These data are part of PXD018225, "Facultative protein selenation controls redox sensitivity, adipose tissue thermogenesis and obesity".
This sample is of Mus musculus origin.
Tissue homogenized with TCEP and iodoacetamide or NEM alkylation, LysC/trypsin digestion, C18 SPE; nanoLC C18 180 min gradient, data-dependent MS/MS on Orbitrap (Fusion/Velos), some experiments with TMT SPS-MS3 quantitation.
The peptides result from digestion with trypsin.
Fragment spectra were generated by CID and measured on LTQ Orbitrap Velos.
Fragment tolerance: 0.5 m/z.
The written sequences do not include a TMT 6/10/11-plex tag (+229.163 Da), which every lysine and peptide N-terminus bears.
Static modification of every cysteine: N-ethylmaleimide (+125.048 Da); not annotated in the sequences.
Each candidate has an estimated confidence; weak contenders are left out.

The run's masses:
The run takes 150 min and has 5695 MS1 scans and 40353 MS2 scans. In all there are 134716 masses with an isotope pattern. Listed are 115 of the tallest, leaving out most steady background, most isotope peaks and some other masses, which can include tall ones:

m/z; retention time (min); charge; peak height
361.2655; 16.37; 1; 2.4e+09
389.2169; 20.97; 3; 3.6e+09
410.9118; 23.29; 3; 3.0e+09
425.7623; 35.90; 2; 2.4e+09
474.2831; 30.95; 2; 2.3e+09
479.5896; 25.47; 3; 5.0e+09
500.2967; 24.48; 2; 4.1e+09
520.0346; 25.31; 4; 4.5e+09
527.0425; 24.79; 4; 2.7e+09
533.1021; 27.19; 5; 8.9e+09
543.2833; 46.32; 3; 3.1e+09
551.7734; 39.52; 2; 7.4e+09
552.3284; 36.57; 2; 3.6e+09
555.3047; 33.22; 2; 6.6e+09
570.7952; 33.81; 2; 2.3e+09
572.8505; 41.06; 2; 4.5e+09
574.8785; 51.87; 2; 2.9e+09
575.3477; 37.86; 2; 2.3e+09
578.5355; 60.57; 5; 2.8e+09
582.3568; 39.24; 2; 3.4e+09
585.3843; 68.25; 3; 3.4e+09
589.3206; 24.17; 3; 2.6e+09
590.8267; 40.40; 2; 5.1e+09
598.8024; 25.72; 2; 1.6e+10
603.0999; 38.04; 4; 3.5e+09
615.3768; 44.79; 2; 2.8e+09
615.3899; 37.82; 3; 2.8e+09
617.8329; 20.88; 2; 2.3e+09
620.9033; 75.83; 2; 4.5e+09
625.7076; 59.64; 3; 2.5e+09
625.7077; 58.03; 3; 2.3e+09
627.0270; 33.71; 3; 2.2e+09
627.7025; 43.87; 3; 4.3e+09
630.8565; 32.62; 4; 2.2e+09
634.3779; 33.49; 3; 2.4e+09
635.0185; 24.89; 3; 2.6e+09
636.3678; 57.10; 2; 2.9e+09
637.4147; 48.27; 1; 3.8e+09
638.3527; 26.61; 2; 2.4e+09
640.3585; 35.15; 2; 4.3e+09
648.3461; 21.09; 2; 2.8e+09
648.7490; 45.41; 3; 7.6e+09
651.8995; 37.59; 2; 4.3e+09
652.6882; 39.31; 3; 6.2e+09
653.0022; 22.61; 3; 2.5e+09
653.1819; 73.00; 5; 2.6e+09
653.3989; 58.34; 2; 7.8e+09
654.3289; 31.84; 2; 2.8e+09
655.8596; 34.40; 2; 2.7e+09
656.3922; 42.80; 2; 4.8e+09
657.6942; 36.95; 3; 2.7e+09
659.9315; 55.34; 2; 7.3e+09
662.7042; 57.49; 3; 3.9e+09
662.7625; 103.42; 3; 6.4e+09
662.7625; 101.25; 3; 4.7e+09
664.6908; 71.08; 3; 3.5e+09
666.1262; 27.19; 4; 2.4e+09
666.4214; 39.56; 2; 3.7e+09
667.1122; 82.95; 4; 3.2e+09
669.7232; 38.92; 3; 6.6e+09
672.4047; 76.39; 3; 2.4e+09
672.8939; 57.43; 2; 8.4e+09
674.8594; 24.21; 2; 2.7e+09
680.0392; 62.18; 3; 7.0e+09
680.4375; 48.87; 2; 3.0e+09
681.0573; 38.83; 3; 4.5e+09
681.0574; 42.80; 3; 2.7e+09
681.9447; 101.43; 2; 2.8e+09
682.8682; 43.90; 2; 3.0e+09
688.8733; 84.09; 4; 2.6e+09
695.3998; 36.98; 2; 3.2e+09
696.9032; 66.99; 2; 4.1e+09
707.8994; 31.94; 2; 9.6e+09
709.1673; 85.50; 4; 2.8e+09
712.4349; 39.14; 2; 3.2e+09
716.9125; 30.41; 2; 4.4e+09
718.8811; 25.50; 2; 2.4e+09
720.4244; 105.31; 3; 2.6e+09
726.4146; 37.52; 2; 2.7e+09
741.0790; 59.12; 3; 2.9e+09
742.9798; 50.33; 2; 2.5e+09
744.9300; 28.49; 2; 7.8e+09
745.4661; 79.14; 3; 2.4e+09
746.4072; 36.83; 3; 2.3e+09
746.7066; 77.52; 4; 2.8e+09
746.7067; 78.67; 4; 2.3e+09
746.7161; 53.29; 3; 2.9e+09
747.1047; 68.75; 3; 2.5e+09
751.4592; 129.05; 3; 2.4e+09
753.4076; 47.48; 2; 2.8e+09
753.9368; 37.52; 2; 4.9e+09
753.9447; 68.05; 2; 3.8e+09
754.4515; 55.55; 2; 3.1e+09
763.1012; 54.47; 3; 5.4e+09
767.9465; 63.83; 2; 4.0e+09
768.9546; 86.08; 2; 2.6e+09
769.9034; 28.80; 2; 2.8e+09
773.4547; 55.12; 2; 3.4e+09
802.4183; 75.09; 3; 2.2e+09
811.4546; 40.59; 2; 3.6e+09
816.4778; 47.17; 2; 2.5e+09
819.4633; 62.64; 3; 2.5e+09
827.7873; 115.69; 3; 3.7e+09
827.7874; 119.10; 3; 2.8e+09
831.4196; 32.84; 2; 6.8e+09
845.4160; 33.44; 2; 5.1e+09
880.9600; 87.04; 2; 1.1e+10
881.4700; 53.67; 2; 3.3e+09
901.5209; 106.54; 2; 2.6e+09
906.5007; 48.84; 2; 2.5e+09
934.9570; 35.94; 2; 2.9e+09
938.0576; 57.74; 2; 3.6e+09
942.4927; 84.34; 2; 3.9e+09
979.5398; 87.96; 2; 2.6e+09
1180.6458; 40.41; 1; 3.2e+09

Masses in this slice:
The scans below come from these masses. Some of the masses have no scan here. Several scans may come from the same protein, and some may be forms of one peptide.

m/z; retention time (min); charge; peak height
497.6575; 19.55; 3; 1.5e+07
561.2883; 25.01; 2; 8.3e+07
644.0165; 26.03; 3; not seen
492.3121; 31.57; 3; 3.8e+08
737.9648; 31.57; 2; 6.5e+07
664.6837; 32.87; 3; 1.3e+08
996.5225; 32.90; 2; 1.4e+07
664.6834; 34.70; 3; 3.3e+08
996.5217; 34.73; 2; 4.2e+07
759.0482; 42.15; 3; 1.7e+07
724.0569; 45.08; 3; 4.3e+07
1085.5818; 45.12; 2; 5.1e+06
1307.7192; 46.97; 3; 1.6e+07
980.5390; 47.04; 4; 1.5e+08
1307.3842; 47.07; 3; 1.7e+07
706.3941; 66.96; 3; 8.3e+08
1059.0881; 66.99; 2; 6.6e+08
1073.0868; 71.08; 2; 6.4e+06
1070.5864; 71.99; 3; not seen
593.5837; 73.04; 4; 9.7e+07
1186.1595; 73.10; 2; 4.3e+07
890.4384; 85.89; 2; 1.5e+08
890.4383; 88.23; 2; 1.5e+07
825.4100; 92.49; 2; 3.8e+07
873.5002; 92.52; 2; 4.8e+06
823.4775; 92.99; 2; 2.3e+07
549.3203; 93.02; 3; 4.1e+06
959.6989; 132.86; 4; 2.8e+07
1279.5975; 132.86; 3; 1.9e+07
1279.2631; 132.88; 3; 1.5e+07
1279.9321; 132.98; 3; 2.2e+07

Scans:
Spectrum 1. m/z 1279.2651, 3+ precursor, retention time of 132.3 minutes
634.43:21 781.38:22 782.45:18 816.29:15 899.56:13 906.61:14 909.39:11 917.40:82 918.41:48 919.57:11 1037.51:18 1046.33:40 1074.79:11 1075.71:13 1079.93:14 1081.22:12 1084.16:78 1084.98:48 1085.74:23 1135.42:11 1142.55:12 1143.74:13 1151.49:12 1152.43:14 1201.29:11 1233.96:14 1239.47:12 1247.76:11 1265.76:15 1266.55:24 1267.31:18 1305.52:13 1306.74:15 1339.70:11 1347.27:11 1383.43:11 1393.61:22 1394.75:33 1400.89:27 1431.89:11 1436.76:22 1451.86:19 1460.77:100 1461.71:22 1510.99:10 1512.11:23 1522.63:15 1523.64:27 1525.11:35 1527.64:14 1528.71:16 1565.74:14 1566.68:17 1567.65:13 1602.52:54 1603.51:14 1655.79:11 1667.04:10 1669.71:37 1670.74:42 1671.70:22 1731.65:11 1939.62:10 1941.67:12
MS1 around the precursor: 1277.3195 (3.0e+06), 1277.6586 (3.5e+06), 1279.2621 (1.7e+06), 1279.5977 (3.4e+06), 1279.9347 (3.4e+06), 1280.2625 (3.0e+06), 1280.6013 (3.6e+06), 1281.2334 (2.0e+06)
Proposed sequence: ELDQTTPQYMENMEQVFEQCQQFEEK [firm]
Matched peaks: 634.43 -> y3+, 781.38 -> y4+, 816.29 -> b5+, 909.39 -> y5+, 917.40 -> b6+, 918.41 -> b6+ iso1, 1037.51 -> y6+, 1084.16 -> b16++, 1142.55 -> b8+, 1266.55 -> y17++, 1305.52 -> b9+, 1393.61 -> y8+, 1436.76 -> b10+, 1510.99 -> y21++, 1522.63 -> y9+, 1565.74 -> b11+, 1566.68 -> b11+ iso1, 1669.71 -> y10+, 1670.74 -> y10+ iso1

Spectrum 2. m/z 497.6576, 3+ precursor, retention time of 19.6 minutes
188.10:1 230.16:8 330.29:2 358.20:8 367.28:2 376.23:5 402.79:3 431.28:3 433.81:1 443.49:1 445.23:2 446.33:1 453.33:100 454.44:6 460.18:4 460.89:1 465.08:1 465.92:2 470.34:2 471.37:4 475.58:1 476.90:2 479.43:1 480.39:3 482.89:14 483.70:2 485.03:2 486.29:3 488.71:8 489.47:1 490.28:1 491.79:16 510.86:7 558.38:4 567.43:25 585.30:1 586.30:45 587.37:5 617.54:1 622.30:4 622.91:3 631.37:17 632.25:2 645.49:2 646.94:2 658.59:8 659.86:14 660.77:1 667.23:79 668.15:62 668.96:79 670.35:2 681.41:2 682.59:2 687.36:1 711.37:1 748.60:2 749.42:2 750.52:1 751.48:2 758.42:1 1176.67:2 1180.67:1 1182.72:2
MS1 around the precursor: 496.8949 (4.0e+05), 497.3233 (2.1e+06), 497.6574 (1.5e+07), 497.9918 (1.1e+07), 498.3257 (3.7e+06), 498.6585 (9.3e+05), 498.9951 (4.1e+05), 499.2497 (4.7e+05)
Proposed sequence: QLDTAKK [firm]
Matched peaks: 358.20 -> b1+, 376.23 -> y1+, 402.79 -> y3++, 453.33 -> y4++, 471.37 -> b2+, 491.79 -> prec-H2O+++, 510.86 -> y5++, 567.43 -> y6++, 586.30 -> b3+, 587.37 -> b3+ iso1

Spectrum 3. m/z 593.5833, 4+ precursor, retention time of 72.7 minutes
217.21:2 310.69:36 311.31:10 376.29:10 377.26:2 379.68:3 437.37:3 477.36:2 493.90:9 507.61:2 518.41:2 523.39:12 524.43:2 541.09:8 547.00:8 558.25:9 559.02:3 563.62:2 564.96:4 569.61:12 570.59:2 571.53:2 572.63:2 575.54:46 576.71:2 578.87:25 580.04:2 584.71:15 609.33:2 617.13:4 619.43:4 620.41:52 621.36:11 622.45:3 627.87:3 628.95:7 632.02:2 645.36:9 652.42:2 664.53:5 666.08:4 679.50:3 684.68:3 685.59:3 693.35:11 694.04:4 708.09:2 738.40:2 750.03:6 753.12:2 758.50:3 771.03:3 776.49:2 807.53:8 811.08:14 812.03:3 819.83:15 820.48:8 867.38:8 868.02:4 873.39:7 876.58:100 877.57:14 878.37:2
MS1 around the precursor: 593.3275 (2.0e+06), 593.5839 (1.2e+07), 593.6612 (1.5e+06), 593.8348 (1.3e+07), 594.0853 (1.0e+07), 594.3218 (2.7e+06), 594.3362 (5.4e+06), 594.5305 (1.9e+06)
Proposed sequence: SLSGALDLEQNGHSLPFK [firm]
Matched peaks: 310.69 -> y3++, 376.29 -> y1+, 377.26 -> y1+ iso1, 493.90 -> b8++, 523.39 -> y2+, 524.43 -> y2+ iso1, 558.25 -> b9++, 620.41 -> y3+, 621.36 -> y3+ iso1, 628.95 -> y9++, 645.36 -> b5+, 679.50 -> b11++, 693.35 -> y10++, 750.03 -> y11++, 758.50 -> b6+, 807.53 -> y12++, 811.08 -> b14-H2O++, 819.83 -> b14++, 820.48 -> y5+, 873.39 -> b7+, 876.58 -> b15++

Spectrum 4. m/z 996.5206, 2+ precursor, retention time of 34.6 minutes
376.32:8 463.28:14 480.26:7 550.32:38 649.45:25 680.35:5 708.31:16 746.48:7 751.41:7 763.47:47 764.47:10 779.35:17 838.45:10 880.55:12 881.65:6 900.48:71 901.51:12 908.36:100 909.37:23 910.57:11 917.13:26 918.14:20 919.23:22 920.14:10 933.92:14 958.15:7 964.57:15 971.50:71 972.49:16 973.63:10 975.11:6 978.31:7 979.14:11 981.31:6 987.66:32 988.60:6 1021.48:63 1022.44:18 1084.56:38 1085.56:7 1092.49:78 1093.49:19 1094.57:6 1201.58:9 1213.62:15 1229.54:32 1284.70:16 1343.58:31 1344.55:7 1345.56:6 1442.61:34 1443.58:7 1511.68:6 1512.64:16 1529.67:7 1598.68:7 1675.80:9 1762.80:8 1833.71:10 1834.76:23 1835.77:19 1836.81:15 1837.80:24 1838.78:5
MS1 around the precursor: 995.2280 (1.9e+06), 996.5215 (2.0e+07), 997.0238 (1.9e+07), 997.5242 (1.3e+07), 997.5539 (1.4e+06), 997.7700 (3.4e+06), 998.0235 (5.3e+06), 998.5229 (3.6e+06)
Proposed sequence: SYCAEIAHNVSSK [firm]
Matched peaks: 376.32 -> y1+, 463.28 -> y2+, 480.26 -> b2+, 550.32 -> y3+, 649.45 -> y4+, 680.35 -> a3+, 708.31 -> b3+, 746.48 -> y5-NH3+, 751.41 -> a4+, 763.47 -> y5+, 764.47 -> y5+ iso1, 779.35 -> b4+, 838.45 -> y12++, 900.48 -> y6+, 901.51 -> y6+ iso1, 908.36 -> b5+, 909.37 -> b5+ iso1, 971.50 -> y7+, 972.49 -> y7+ iso1, 987.66 -> prec-H2O++, 1021.48 -> b6+, 1022.44 -> b6+ iso1, 1084.56 -> y8+, 1085.56 -> y8+ iso1, 1092.49 -> b7+, 1093.49 -> b7+ iso1, 1201.58 -> a8+, 1213.62 -> y9+, 1229.54 -> b8+, 1284.70 -> y10+, 1343.58 -> b9+, 1344.55 -> b9+ iso1, 1442.61 -> b10+, 1443.58 -> b10+ iso1, 1511.68 -> b11-H2O+, 1512.64 -> y11+ or b11-NH3+, 1529.67 -> b11+, 1598.68 -> b12-H2O+, 1675.80 -> y12+

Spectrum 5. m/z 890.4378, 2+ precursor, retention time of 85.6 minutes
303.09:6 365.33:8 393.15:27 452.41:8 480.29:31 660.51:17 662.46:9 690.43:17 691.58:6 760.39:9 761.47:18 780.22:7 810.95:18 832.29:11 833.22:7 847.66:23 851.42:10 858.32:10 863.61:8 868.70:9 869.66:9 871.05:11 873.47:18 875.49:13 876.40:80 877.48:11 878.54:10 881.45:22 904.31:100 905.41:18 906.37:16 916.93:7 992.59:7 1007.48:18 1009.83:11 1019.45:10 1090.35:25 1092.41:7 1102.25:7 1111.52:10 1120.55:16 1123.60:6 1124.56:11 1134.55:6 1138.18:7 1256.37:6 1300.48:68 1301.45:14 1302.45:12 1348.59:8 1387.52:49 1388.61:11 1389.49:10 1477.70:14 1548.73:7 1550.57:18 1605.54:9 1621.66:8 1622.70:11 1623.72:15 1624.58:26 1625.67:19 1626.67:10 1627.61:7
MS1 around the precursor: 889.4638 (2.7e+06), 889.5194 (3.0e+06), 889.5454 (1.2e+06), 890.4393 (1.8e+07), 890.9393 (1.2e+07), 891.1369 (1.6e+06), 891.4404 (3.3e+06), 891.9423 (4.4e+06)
Proposed sequence: YSPIADMLCEAGR [firm]
Matched peaks: 303.09 -> y3+, 365.33 -> a1+, 393.15 -> b1+, 480.29 -> b2+, 662.46 -> a4+, 690.43 -> b4+, 691.58 -> b4+ iso1, 761.47 -> b5+, 858.32 -> b6-H2O+, 876.40 -> b6+, 877.48 -> b6+ iso1, 881.45 -> prec-H2O++, 904.31 -> y7+, 905.41 -> y7+ iso1, 1007.48 -> b7+, 1019.45 -> y8+, 1090.35 -> y9+, 1120.55 -> b8+, 1300.48 -> y11+, 1301.45 -> y11+ iso1, 1348.59 -> b9+, 1387.52 -> y12+, 1388.61 -> y12+ iso1, 1477.70 -> b10+, 1548.73 -> b11+, 1605.54 -> b12+

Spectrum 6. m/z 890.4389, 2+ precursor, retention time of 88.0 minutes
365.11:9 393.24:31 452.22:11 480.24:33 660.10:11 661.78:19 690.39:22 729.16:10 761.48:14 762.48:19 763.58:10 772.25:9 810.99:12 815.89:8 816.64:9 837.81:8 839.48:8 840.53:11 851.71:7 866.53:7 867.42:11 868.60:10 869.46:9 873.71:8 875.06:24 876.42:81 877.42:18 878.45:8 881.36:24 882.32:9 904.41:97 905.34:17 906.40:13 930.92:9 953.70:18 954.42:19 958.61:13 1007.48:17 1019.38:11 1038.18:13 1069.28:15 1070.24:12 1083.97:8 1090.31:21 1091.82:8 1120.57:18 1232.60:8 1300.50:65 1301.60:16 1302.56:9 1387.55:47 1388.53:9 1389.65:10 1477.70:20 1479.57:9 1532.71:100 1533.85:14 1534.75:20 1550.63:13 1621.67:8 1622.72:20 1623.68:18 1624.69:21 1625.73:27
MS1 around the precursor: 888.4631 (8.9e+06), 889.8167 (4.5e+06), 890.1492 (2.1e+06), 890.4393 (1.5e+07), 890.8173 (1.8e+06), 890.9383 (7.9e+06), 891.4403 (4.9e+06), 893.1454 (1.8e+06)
The same precursor as scan 5, but 2 min later. The peaks in common include that scan's b7+, b8+, b10+, y7+, y8+, y9+, y11+ and y12+.
Proposed sequence: YSPIADMLCEAGR [firm]
Matched peaks: 393.24 -> b1+, 452.22 -> a2+, 480.24 -> b2+, 690.39 -> b4+, 761.48 -> b5+, 876.42 -> b6+, 877.42 -> b6+ iso1, 881.36 -> prec-H2O++, 904.41 -> y7+, 905.34 -> y7+ iso1, 1007.48 -> b7+, 1019.38 -> y8+, 1090.31 -> y9+, 1120.57 -> b8+, 1300.50 -> y11+, 1301.60 -> y11+ iso1, 1387.55 -> y12+, 1388.53 -> y12+ iso1, 1477.70 -> b10+

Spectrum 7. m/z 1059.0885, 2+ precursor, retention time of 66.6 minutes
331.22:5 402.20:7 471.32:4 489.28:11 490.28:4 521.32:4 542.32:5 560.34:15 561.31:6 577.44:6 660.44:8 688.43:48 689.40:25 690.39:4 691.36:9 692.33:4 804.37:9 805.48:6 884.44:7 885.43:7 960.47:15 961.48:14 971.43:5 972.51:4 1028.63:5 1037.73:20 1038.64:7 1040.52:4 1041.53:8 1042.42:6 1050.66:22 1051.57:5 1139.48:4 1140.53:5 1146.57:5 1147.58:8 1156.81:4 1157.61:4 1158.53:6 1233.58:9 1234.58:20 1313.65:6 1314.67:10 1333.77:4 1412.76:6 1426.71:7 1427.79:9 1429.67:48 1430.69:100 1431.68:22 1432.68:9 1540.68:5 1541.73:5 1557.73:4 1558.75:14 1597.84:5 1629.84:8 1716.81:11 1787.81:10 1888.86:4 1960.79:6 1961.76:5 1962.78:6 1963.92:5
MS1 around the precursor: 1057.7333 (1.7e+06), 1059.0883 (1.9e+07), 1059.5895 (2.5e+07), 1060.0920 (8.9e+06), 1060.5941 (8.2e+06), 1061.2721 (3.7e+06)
Proposed sequence: TASAQPVSSVGVLGLGTMGR [firm]
Matched peaks: 331.22 -> b1+, 402.20 -> b2+, 471.32 -> b3-H2O+, 489.28 -> b3+, 490.28 -> b3+ iso1, 542.32 -> b4-H2O+, 560.34 -> b4+, 561.31 -> b4+ iso1, 660.44 -> a5+, 688.43 -> b5+, 689.40 -> b5+ iso1, 691.36 -> y7+, 692.33 -> y7+ iso1, 804.37 -> y8+, 805.48 -> y8+ iso1, 884.44 -> b7+, 885.43 -> y9-H2O+, 960.47 -> y10+, 971.43 -> b8+, 972.51 -> b8+ iso1, 1040.52 -> b9-H2O+, 1139.48 -> b10-H2O+, 1140.53 -> b10-NH3+, 1146.57 -> y12+, 1157.61 -> b10+, 1233.58 -> y13+, 1313.65 -> b12+, 1314.67 -> y14-H2O+, 1412.76 -> y15-NH3+, 1426.71 -> b13+, 1429.67 -> y15+, 1557.73 -> y16+

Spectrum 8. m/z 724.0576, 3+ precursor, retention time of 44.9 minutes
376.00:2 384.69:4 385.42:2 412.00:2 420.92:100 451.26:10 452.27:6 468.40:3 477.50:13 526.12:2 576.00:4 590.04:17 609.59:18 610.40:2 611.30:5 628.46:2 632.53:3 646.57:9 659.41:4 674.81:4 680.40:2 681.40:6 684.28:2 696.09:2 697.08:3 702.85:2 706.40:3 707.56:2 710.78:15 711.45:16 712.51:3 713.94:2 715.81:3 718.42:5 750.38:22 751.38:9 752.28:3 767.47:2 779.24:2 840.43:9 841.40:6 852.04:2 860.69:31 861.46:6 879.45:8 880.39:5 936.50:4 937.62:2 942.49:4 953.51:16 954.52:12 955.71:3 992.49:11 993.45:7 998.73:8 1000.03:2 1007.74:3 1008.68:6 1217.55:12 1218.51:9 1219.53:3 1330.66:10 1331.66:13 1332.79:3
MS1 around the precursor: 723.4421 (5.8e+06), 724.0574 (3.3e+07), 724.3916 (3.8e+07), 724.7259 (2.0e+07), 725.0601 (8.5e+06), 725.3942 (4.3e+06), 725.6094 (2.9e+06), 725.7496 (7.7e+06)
Proposed sequence: RQNPDIPQLEPSDYLR [firm]
Matched peaks: 420.92 -> b5++, 451.26 -> y3+, 477.50 -> b6++, 590.04 -> b8++, 609.59 -> y10++, 611.30 -> b3-NH3+, 628.46 -> b3+, 646.57 -> b9++, 710.78 -> b10++, 750.38 -> y6+, 751.38 -> y6+ iso1, 840.43 -> b5+, 841.40 -> b5+ iso1, 860.69 -> b13++, 879.45 -> y7+, 880.39 -> y7+ iso1, 936.50 -> b6-NH3+, 937.62 -> b6-NH3+ iso1, 953.51 -> b6+, 954.52 -> b6+ iso1, 992.49 -> y8+, 993.45 -> y8+ iso1, 998.73 -> b15++, 1217.55 -> y10+, 1218.51 -> y10+ iso1, 1330.66 -> y11+

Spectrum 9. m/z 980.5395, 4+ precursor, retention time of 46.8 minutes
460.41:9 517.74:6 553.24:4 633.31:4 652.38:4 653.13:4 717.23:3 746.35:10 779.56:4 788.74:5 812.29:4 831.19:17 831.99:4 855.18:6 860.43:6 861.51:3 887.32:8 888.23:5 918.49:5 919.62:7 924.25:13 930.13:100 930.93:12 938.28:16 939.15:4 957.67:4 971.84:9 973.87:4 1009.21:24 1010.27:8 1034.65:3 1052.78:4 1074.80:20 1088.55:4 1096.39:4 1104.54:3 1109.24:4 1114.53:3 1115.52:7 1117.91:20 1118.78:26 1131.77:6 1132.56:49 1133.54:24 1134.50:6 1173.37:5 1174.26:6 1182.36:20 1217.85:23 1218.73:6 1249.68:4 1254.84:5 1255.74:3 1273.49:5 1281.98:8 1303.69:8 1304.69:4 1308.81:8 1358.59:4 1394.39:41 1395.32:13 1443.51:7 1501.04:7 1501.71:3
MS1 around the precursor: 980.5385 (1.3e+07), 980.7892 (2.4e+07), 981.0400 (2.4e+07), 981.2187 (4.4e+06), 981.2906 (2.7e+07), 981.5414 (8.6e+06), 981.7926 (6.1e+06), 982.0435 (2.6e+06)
Proposed sequence: NTSTINNGTPQQAQSMAATIKPGDDWKK [firm]
Matched peaks: 460.41 -> y3++, 633.31 -> b4+, 652.38 -> y7++, 746.35 -> b5+, 831.19 -> y8++, 860.43 -> b6+, 861.51 -> b6+ iso1, 919.62 -> y3+, 930.13 -> y19+++, 938.28 -> y10++, 1009.21 -> y12++, 1034.65 -> y4+, 1074.80 -> y13++, 1114.53 -> b9-H2O+, 1115.52 -> b9-NH3+, 1117.91 -> y14++, 1132.56 -> b9+, 1133.54 -> b9+ iso1, 1182.36 -> y15++, 1217.85 -> y16++, 1281.98 -> y17++, 1303.69 -> y7+, 1304.69 -> y7+ iso1, 1308.81 -> b21++, 1394.39 -> y19++, 1443.51 -> b24++

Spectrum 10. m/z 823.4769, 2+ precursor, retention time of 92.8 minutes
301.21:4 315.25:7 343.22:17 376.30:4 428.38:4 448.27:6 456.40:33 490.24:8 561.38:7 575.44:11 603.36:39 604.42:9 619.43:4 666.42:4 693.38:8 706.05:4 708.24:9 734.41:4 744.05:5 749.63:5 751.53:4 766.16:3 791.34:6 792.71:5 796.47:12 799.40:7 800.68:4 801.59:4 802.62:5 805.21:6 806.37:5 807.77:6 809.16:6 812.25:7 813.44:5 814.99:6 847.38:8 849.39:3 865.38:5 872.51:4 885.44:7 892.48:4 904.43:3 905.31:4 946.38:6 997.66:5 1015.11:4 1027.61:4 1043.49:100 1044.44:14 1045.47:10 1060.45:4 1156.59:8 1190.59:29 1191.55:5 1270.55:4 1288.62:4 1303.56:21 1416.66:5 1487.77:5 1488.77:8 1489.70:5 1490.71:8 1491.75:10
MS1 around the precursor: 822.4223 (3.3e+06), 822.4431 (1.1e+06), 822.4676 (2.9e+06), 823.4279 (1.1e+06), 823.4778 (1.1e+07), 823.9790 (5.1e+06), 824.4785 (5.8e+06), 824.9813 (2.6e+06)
Proposed sequence: LLFPVCENK [firm]
Matched peaks: 315.25 -> a1+, 343.22 -> b1+, 376.30 -> y1+, 428.38 -> a2+, 456.40 -> b2+, 490.24 -> y2+, 575.44 -> a3+, 603.36 -> b3+, 604.42 -> b3+ iso1, 619.43 -> y3+, 799.40 -> b5+, 847.38 -> y4+, 946.38 -> y5+, 1027.61 -> b6+, 1043.49 -> y6+, 1044.44 -> y6+ iso1, 1156.59 -> b7+, 1190.59 -> y7+, 1191.55 -> y7+ iso1, 1270.55 -> b8+, 1303.56 -> y8+

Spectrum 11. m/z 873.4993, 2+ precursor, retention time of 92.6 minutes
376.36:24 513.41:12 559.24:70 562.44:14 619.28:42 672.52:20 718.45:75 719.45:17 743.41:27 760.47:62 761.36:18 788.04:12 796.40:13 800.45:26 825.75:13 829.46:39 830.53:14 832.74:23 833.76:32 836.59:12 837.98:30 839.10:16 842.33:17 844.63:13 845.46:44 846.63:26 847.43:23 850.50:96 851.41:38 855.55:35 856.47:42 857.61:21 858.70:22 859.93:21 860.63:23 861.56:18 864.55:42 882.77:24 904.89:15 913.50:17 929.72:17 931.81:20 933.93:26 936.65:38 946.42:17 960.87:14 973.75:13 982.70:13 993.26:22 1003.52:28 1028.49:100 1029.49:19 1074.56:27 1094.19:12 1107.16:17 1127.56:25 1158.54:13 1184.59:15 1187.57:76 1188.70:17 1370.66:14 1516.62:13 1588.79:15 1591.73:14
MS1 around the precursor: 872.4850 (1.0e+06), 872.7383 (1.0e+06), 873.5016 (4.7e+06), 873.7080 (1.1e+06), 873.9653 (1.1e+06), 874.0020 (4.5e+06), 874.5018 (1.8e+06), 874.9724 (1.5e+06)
Proposed sequence: VS(fo)DLAGLDVGWK [good]
Matched peaks: 376.36 -> y1+, 559.24 -> b3+, 562.44 -> y2+, 619.28 -> y3+, 718.45 -> y4+, 719.45 -> y4+ iso1, 743.41 -> b5+, 800.45 -> b6+, 864.55 -> prec-H2O++, 913.50 -> b7+, 946.42 -> y6+, 1003.52 -> y7+, 1028.49 -> b8+, 1029.49 -> b8+ iso1, 1074.56 -> y8+, 1127.56 -> b9+, 1184.59 -> b10+, 1187.57 -> y9+, 1188.70 -> y9+ iso1, 1370.66 -> b11+

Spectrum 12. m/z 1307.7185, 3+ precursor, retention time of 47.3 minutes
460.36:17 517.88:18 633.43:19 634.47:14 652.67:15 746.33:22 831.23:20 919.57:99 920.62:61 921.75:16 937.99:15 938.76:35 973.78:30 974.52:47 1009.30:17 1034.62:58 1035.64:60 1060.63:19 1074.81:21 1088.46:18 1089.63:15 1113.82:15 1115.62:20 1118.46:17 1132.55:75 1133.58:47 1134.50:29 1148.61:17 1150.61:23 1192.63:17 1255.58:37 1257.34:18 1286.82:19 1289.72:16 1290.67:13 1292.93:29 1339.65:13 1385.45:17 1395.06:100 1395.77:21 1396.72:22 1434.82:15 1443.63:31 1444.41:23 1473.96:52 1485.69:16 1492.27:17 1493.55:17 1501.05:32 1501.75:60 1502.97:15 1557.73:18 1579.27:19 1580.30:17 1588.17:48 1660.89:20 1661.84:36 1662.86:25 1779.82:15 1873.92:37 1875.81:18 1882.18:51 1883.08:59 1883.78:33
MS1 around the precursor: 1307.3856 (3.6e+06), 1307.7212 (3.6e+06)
Proposed sequence: NTSTINNGTPQQAQSMAATIKPGDDWKK via the M+2 peak [fair]; else NTSTINNGTPQQAQ(deam)SMAATIKPGDDWKK via the M+1 peak [speculative]; else NTSTINNGTPQQ(deam)AQSMAATIKPGDDWKK via the M+1 peak [speculative]; else NTSTINNGTPQ(deam)QAQSMAATIKPGDDWKK via the M+1 peak [speculative]
Matched peaks (first sequence): 460.36 -> y3++, 517.88 -> y4++, 633.43 -> b4+, 652.67 -> y7++, 746.33 -> b5+, 831.23 -> y8++, 919.57 -> y3+, 920.62 -> y3+ iso1, 937.99 -> y10++, 973.78 -> y11++, 974.52 -> b7+, 1009.30 -> y12++, 1034.62 -> y4+, 1074.81 -> y13++, 1115.62 -> b9-NH3+, 1118.46 -> y14++, 1132.55 -> b9+, 1133.58 -> b9+ iso1, 1192.63 -> y27+++, 1339.65 -> b11-H2O+, 1385.45 -> y19-H2O++ or b23++, 1443.63 -> b24++, 1485.69 -> b12+, 1501.05 -> b25++, 1660.89 -> y8+

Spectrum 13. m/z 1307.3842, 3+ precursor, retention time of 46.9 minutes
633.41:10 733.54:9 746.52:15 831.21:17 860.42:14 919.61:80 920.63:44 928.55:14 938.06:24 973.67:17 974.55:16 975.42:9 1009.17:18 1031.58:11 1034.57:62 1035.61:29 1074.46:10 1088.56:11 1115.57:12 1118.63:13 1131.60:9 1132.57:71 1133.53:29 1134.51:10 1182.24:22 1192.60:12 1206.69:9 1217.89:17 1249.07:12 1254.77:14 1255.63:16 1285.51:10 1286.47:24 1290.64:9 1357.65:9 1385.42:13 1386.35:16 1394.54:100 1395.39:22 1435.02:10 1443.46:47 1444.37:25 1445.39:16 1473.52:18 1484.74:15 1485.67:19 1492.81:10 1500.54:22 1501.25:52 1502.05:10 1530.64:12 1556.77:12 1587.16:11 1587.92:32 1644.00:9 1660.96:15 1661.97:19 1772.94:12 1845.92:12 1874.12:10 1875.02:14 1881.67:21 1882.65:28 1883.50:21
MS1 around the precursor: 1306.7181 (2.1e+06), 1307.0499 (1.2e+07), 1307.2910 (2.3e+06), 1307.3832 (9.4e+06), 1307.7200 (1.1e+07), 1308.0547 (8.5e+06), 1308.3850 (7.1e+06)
Proposed sequence: NTSTINNGTPQQAQSMAATIKPGDDWKK via the M+1 peak [good]
Matched peaks: 633.41 -> b4+, 733.54 -> y2+, 746.52 -> b5+, 831.21 -> y8++, 860.42 -> b6+, 919.61 -> y3+, 920.63 -> y3+ iso1, 938.06 -> y10++, 973.67 -> y11++, 1009.17 -> y12++, 1031.58 -> b8+, 1034.57 -> y4+, 1035.61 -> y4+ iso1, 1115.57 -> b9-NH3+, 1118.63 -> y14++, 1131.60 -> y5-H2O+, 1132.57 -> b9+, 1133.53 -> b9+ iso1, 1182.24 -> y15++ or b27+++, 1206.69 -> y6+, 1217.89 -> y16++, 1357.65 -> b11+, 1394.54 -> y19++, 1443.46 -> b24++, 1473.52 -> y21++, 1485.67 -> b12+, 1501.25 -> b25++, 1530.64 -> y22++, 1556.77 -> b13+, 1644.00 -> y24++ or y8-NH3+, 1660.96 -> y8+, 1661.97 -> y8+ iso1, 1875.02 -> y10+

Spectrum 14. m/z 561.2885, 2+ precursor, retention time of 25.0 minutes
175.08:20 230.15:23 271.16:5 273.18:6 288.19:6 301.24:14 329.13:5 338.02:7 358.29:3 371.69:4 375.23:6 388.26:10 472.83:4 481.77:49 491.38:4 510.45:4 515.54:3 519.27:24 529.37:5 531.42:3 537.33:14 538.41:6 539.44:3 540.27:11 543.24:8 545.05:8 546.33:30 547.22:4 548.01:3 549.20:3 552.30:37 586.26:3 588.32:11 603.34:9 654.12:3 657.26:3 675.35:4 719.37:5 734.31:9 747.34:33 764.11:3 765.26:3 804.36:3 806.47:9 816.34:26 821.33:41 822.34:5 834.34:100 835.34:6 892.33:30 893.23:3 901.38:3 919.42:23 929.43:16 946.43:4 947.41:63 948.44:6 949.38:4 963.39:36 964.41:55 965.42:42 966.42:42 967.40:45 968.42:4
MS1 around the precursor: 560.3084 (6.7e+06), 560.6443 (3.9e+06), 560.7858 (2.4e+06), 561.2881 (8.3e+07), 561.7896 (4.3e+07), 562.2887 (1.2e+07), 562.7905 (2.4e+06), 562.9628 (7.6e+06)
Proposed sequence: ASMCSIR [firm]
Matched peaks: 175.08 -> y1+, 271.16 -> y2-NH3+, 273.18 -> a1+, 288.19 -> y2+, 301.24 -> b1+, 358.29 -> y3-NH3+, 375.23 -> y3+, 388.26 -> b2+, 491.38 -> a3+, 519.27 -> b3+, 552.30 -> prec-H2O++, 586.26 -> y4-NH3+, 603.34 -> y4+, 734.31 -> y5+, 747.34 -> b4+, 804.36 -> y6-NH3+, 816.34 -> b5-H2O+, 821.33 -> y6+, 822.34 -> y6+ iso1, 834.34 -> b5+, 835.34 -> b5+ iso1, 919.42 -> a6+, 929.43 -> b6-H2O+, 947.41 -> b6+, 948.44 -> b6+ iso1

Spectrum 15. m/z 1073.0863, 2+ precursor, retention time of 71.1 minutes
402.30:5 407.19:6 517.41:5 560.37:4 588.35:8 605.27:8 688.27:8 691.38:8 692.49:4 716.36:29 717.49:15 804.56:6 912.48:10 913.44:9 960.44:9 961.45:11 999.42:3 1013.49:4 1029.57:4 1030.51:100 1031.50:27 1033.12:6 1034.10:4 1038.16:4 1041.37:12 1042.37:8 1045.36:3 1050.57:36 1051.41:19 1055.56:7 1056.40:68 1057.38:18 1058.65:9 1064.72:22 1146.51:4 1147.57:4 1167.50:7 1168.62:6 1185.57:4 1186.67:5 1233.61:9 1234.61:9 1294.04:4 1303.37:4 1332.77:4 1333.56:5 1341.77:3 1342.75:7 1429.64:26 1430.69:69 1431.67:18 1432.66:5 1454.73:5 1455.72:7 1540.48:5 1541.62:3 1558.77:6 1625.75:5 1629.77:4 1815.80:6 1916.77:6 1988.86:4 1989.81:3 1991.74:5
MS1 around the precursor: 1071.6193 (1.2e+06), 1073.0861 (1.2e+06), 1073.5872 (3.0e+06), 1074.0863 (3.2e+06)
Against scan 7, the neutral mass is about 28.00 Da heavier. Shared peaks include that scan's b2+, y7+, y8+, y10+, y12+, y13+ and y15+. Moved by the same mass: scan 7's b3+ to 517.41, b4+ to 588.35, b5+ to 716.36, b7+ to 912.48, b8+ to 999.42.
Proposed sequence: TAS(fo)AQPVSSVGVLGLGTMGR [fair]; else T(fo)ASAQPVSSVGVLGLGTMGR [speculative]
Matched peaks (first sequence): 402.30 -> b2+, 517.41 -> b3+, 560.37 -> a4+, 588.35 -> b4+, 688.27 -> a5+, 691.38 -> y7+, 692.49 -> y7+ iso1, 716.36 -> b5+, 717.49 -> b5+ iso1, 804.56 -> y8+, 912.48 -> b7+, 960.44 -> y10+, 999.42 -> b8+, 1058.65 -> a9+, 1146.51 -> y12+, 1167.50 -> b10-H2O+, 1185.57 -> b10+, 1233.61 -> y13+, 1234.61 -> y13+ iso1, 1332.77 -> y14+, 1341.77 -> b12+, 1429.64 -> y15+, 1454.73 -> b13+

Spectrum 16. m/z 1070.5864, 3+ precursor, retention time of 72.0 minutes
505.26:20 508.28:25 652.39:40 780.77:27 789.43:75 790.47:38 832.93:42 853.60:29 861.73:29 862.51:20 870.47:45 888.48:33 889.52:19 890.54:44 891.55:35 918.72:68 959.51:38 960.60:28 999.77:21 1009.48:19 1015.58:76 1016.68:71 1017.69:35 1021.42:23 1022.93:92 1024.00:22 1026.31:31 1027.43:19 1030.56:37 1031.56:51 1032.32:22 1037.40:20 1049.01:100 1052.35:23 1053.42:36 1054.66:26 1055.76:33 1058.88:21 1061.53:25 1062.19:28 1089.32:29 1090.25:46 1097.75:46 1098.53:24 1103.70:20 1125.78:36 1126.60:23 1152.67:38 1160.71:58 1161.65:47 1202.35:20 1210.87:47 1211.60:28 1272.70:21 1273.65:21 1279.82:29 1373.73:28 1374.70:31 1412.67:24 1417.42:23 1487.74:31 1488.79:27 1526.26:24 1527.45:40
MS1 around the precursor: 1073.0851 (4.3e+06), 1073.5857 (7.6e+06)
Proposed sequence: AKELDPTNMTYITNQAAVHFEK via the M+1 peak [firm]
Matched peaks: 505.26 -> y2+, 508.28 -> b5++, 652.39 -> y3+, 789.43 -> y4+, 790.47 -> y4+ iso1, 888.48 -> y5+, 889.52 -> y5+ iso1, 918.72 -> b12++, 959.51 -> y6+, 960.60 -> y6+ iso1, 1015.58 -> b5+, 1026.31 -> b14++, 1030.56 -> y7+, 1049.01 -> y16++, 1090.25 -> b15++, 1097.75 -> y17++, 1125.78 -> b16++, 1210.87 -> b18++, 1211.60 -> y19++, 1272.70 -> y9+, 1373.73 -> y10+, 1417.42 -> b21++

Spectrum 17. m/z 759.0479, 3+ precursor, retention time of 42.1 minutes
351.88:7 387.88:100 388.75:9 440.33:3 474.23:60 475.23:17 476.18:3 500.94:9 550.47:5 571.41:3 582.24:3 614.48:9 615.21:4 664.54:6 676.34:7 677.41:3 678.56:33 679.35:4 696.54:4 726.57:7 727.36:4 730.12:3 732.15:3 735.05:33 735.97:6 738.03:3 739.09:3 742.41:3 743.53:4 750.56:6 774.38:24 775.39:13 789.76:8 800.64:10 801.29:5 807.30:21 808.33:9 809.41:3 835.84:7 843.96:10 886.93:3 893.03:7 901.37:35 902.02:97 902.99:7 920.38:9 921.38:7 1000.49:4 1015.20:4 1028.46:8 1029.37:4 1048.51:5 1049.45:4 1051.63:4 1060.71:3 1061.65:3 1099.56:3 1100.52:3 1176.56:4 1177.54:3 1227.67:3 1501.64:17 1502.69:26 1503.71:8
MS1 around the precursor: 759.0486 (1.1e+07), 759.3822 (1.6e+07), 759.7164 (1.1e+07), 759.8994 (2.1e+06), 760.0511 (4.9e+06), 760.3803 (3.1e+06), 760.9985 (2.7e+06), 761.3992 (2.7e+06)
Proposed sequence: RAMADPEVQQIMSDPAMR [firm]
Matched peaks: 387.88 -> b5++, 440.33 -> b2-NH3+, 474.23 -> y4+, 475.23 -> y4+ iso1, 500.94 -> b7++, 614.48 -> b9++, 676.34 -> y6+, 677.41 -> y6+ iso1, 678.56 -> b10++, 735.05 -> b11++, 774.38 -> b5+, 775.39 -> b5+ iso1, 800.64 -> b12++, 807.30 -> y7+, 808.33 -> y7+ iso1, 843.96 -> b13++, 901.37 -> b14++, 920.38 -> y8+, 1000.49 -> b7+, 1048.51 -> y9+, 1049.45 -> y9+ iso1, 1099.56 -> b8+, 1176.56 -> y10+, 1177.54 -> y10+ iso1, 1227.67 -> b9+, 1501.64 -> y13+

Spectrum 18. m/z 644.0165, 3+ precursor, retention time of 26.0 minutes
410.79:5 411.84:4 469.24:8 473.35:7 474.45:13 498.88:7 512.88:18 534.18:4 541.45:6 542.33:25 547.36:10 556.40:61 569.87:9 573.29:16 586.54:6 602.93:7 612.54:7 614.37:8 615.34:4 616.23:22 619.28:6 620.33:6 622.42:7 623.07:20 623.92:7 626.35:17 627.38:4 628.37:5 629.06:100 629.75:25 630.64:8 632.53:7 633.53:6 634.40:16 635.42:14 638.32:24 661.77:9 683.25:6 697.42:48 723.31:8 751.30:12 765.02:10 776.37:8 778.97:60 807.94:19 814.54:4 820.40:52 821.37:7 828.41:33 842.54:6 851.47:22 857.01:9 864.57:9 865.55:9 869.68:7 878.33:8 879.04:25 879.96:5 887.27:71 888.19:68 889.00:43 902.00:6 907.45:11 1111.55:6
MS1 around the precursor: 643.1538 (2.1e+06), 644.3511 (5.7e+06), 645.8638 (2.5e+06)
Proposed sequence: not identified

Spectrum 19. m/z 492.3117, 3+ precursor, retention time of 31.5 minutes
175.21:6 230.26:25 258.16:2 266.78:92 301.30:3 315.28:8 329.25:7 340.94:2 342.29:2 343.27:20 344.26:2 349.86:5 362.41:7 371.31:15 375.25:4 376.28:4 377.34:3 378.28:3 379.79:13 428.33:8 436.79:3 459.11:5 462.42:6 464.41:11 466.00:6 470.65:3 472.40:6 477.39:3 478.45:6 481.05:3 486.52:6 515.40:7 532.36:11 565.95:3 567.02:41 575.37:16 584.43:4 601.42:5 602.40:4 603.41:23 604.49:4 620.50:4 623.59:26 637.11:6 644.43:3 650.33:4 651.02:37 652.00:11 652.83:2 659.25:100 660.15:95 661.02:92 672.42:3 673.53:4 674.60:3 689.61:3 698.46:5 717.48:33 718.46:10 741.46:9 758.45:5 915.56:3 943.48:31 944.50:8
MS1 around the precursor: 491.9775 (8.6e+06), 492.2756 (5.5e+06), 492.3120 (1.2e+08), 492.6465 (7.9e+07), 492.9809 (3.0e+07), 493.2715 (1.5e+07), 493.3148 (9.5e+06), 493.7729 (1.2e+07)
Proposed sequence: IFLNPEKR [firm]
Matched peaks: 175.21 -> y1+, 266.78 -> y2++, 315.28 -> a1+, 343.27 -> b1+, 379.79 -> y4++, 436.79 -> y5++, 462.42 -> a2+, 532.36 -> y2+, 567.02 -> y7++, 575.37 -> a3+, 603.41 -> b3+, 604.49 -> b3+ iso1, 644.43 -> y3-NH3+, 651.02 -> b7++, 717.48 -> b4+, 718.46 -> b4+ iso1, 741.46 -> y4-NH3+, 758.45 -> y4+, 943.48 -> b6+, 944.50 -> b6+ iso1

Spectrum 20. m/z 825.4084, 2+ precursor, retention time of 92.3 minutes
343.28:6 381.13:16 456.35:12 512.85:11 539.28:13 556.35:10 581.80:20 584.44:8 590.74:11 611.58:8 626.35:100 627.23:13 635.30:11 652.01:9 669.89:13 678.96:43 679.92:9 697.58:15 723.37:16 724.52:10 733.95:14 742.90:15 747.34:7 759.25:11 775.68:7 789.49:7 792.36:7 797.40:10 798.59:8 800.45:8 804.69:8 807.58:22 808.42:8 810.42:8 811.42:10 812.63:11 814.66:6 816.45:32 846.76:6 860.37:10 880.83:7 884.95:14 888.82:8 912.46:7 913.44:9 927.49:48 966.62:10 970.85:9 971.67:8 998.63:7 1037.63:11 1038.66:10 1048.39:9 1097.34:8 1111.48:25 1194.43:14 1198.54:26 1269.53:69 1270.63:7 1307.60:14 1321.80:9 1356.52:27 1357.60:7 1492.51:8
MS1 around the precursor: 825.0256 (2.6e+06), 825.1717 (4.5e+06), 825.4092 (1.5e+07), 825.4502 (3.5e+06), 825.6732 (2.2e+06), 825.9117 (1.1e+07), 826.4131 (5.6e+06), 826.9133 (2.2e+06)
Proposed sequence: LLQCDPSSASQF [firm]
Matched peaks: 343.28 -> b1+, 381.13 -> y3+, 456.35 -> b2+, 539.28 -> y5+, 556.35 -> a3+, 584.44 -> b3+, 626.35 -> y6+, 627.23 -> y6+ iso1, 723.37 -> y7+, 724.52 -> y7+ iso1, 812.63 -> b4+, 816.45 -> prec-H2O++, 927.49 -> b5+, 1048.39 -> y9-H2O+, 1111.48 -> b7+, 1194.43 -> y10+, 1198.54 -> b8+, 1269.53 -> b9+, 1270.63 -> b9+ iso1, 1307.60 -> y11+, 1356.52 -> b10+, 1357.60 -> b10+ iso1

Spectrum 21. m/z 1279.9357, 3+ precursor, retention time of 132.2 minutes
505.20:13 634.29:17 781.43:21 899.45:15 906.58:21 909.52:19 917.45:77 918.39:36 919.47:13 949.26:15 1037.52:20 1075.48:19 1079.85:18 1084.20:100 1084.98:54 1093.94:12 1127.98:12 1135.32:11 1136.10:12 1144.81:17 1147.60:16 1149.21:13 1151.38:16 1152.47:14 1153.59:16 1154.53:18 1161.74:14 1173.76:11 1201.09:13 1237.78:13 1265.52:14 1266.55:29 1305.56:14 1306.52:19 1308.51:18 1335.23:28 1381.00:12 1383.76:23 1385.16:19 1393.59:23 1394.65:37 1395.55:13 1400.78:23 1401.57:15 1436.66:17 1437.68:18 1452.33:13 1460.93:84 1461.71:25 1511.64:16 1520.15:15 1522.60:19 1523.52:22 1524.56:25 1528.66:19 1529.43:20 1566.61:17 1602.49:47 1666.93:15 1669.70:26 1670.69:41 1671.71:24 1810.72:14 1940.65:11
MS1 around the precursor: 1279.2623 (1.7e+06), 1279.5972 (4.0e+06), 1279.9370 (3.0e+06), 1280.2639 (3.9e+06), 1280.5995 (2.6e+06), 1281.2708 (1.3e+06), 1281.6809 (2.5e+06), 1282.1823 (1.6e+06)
Proposed sequence: ELDQTTPQYMEN(deam)MEQVFEQCQQFEEK via the M+1 peak [tentative]; else ELDQTTPQYMENMEQVFEQ(deam)CQQFEEK via the M+1 peak [speculative]; else ELDQTTPQ(deam)YMENMEQVFEQCQQFEEK via the M+1 peak [speculative]
Matched peaks (first sequence): 505.20 -> y2+, 634.29 -> y3+, 781.43 -> y4+, 899.45 -> b6-H2O+, 906.58 -> b13++, 909.52 -> y5+, 917.45 -> b6+, 918.39 -> b6+ iso1, 1037.52 -> y6+, 1075.48 -> b16-H2O++, 1084.20 -> b16++, 1149.21 -> b17-H2O++, 1201.09 -> y16++, 1265.52 -> y7+, 1266.55 -> y17++, 1305.56 -> b9+, 1393.59 -> y8+, 1400.78 -> b20++, 1436.66 -> b10+, 1437.68 -> b10+ iso1, 1460.93 -> y20++, 1511.64 -> y21++, 1522.60 -> y9+, 1523.52 -> y9+ iso1, 1528.66 -> b22++, 1602.49 -> b23++, 1666.93 -> b24++, 1669.70 -> y10+

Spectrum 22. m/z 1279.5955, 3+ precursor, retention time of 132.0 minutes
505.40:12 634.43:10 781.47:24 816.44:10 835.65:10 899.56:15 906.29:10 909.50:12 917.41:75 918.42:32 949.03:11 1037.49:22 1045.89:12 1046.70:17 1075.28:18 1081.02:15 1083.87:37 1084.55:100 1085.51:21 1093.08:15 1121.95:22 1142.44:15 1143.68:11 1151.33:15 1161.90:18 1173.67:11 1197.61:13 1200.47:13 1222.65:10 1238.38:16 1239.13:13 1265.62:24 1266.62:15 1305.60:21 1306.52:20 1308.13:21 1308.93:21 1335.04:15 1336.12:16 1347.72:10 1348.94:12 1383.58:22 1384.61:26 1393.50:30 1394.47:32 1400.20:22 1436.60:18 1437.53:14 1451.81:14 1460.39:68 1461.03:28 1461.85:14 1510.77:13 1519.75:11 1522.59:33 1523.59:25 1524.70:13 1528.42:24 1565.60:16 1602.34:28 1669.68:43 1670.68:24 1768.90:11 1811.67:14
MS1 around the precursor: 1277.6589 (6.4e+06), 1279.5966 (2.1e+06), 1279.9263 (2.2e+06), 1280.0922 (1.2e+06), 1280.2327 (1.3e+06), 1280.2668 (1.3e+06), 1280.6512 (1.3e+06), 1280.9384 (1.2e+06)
Proposed sequence: ELDQTTPQYMENMEQVFEQCQQFEEK via the M+1 peak [fair]; else ELDQTTPQYMEN(deam)MEQVFEQCQQFEEK [speculative]; else ELDQTTPQ(deam)YMENMEQVFEQCQQFEEK [speculative]
Matched peaks (first sequence): 505.40 -> y2+, 634.43 -> y3+, 781.47 -> y4+, 816.44 -> b5+, 906.29 -> b13++, 909.50 -> y5+, 917.41 -> b6+, 918.42 -> b6+ iso1, 949.03 -> y12++, 1037.49 -> y6+, 1083.87 -> b16++, 1142.44 -> b8+, 1200.47 -> y16++, 1265.62 -> y7+, 1266.62 -> y7+ iso1, 1305.60 -> b9+, 1306.52 -> b9+ iso1, 1347.72 -> y18++, 1393.50 -> y8+, 1394.47 -> y8+ iso1, 1400.20 -> b20++, 1436.60 -> b10+, 1437.53 -> b10+ iso1, 1460.39 -> y20++, 1510.77 -> y21++, 1522.59 -> y9+, 1523.59 -> y9+ iso1, 1528.42 -> b22++, 1565.60 -> b11+, 1669.68 -> y10+, 1670.68 -> y10+ iso1, 1768.90 -> y11+

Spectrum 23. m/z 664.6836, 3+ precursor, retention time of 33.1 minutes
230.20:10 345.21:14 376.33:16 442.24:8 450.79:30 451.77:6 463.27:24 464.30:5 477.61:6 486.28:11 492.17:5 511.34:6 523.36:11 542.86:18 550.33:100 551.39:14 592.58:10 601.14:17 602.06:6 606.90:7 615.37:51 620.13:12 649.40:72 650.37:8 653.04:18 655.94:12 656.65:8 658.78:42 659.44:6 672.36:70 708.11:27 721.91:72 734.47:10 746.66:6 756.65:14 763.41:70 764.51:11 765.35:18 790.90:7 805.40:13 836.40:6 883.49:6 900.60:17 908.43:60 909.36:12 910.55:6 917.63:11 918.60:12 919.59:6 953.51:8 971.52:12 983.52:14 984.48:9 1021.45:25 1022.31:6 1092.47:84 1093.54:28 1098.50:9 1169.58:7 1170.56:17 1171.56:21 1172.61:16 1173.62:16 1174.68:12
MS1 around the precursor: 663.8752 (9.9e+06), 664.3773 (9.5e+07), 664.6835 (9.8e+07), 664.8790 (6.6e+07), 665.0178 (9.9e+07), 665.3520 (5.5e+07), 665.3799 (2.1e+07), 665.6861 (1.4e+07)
The same neutral mass as scan 4, in a different charge state, but 2 min earlier. Recurring here: that scan's b7+, y1+, y2+, y3+, y4+, y5+, y6+ and y7+.
Proposed sequence: SYCAEIAHNVSSK [firm]
Matched peaks: 376.33 -> y1+, 450.79 -> y6++, 463.27 -> y2+, 464.30 -> y2+ iso1, 486.28 -> y7++, 511.34 -> b6++, 542.86 -> y8++, 550.33 -> y3+, 551.39 -> y3+ iso1, 615.37 -> b8++, 649.40 -> y4+, 650.37 -> y4+ iso1, 658.78 -> prec-H2O+++, 672.36 -> b9++, 721.91 -> b10++, 763.41 -> y5+, 764.51 -> y5+ iso1, 765.35 -> b11++, 883.49 -> y6-NH3+, 900.60 -> y6+, 908.43 -> b5+, 909.36 -> b5+ iso1, 953.51 -> y7-H2O+, 971.52 -> y7+, 1021.45 -> b6+, 1022.31 -> b6+ iso1, 1092.47 -> b7+, 1093.54 -> b7+ iso1

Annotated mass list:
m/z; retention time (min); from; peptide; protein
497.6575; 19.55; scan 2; QLDTAKK; Ehhadh
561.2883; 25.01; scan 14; ASMCSIR; Cast
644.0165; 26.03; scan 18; unlabelled; -
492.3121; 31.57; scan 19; IFLNPEKR; Plod1
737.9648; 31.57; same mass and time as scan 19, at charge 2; IFLNPEKR; Plod1
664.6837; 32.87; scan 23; SYCAEIAHNVSSK; Rpl32
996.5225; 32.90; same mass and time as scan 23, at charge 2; SYCAEIAHNVSSK; Rpl32
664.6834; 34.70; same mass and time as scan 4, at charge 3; SYCAEIAHNVSSK; Rpl32
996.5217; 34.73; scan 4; SYCAEIAHNVSSK; Rpl32
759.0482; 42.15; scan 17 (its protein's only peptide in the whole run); RAMADPEVQQIMSDPAMR; Stip1 (rests on one peptide)
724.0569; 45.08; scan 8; RQNPDIPQLEPSDYLR; Ehhadh
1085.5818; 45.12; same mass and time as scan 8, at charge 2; RQNPDIPQLEPSDYLR; Ehhadh
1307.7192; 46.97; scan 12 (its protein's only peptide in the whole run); NTSTINNGTPQQAQSMAATIKPGDDWKK via the M+2 peak (uncertain); Ddx6 (rests on one peptide)
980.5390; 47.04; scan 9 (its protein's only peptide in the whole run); NTSTINNGTPQQAQSMAATIKPGDDWKK; Ddx6 (rests on one peptide)
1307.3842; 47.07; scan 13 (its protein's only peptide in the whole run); NTSTINNGTPQQAQSMAATIKPGDDWKK via the M+1 peak; Ddx6 (rests on one peptide)
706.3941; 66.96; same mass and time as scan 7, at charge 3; TASAQPVSSVGVLGLGTMGR; Ehhadh
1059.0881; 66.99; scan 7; TASAQPVSSVGVLGLGTMGR; Ehhadh
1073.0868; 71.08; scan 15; TAS(fo)AQPVSSVGVLGLGTMGR (site uncertain); Ehhadh
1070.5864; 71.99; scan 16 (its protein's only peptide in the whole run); AKELDPTNMTYITNQAAVHFEK via the M+1 peak; Stip1 (rests on one peptide)
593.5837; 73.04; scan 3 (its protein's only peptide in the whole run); SLSGALDLEQNGHSLPFK; Trarg1 (rests on one peptide)
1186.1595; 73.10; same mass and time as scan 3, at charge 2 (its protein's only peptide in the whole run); SLSGALDLEQNGHSLPFK; Trarg1 (rests on one peptide)
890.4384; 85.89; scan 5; YSPIADMLCEAGR; Ehhadh
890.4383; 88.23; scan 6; YSPIADMLCEAGR; Ehhadh
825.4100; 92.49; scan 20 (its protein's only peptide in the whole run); LLQCDPSSASQF; Hpca (or a close relative) (rests on one peptide)
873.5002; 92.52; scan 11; VS(fo)DLAGLDVGWK; Ehhadh
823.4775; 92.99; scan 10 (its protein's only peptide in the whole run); LLFPVCENK; Ginm1 (rests on one peptide)
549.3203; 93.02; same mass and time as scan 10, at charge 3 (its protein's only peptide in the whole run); LLFPVCENK; Ginm1 (rests on one peptide)
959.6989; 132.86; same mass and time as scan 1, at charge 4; ELDQTTPQYMENMEQVFEQCQQFEEK; Pacsin2
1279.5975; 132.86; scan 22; ELDQTTPQYMENMEQVFEQCQQFEEK via the M+1 peak (modification uncertain); Pacsin2
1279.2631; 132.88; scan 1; ELDQTTPQYMENMEQVFEQCQQFEEK; Pacsin2
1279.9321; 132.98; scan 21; ELDQTTPQYMEN(deam)MEQVFEQCQQFEEK via the M+1 peak (uncertain); Pacsin2, if the peptide is right

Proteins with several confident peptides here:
- Scans 2, 5, 6, 7, 8, 11 and 15: 5 peptides of Peroxisomal bifunctional enzyme (Ehhadh, Q9DBM2). These scans cover residues 289-308, 330-336, 516-527, 553-565 and 679-694 of its 718 residues.
- Scans 16 and 17: 2 peptides of Stress-induced-phosphoprotein 1 (Stip1, Q60864). These scans cover residues 251-272 and 488-505 of its 543 residues.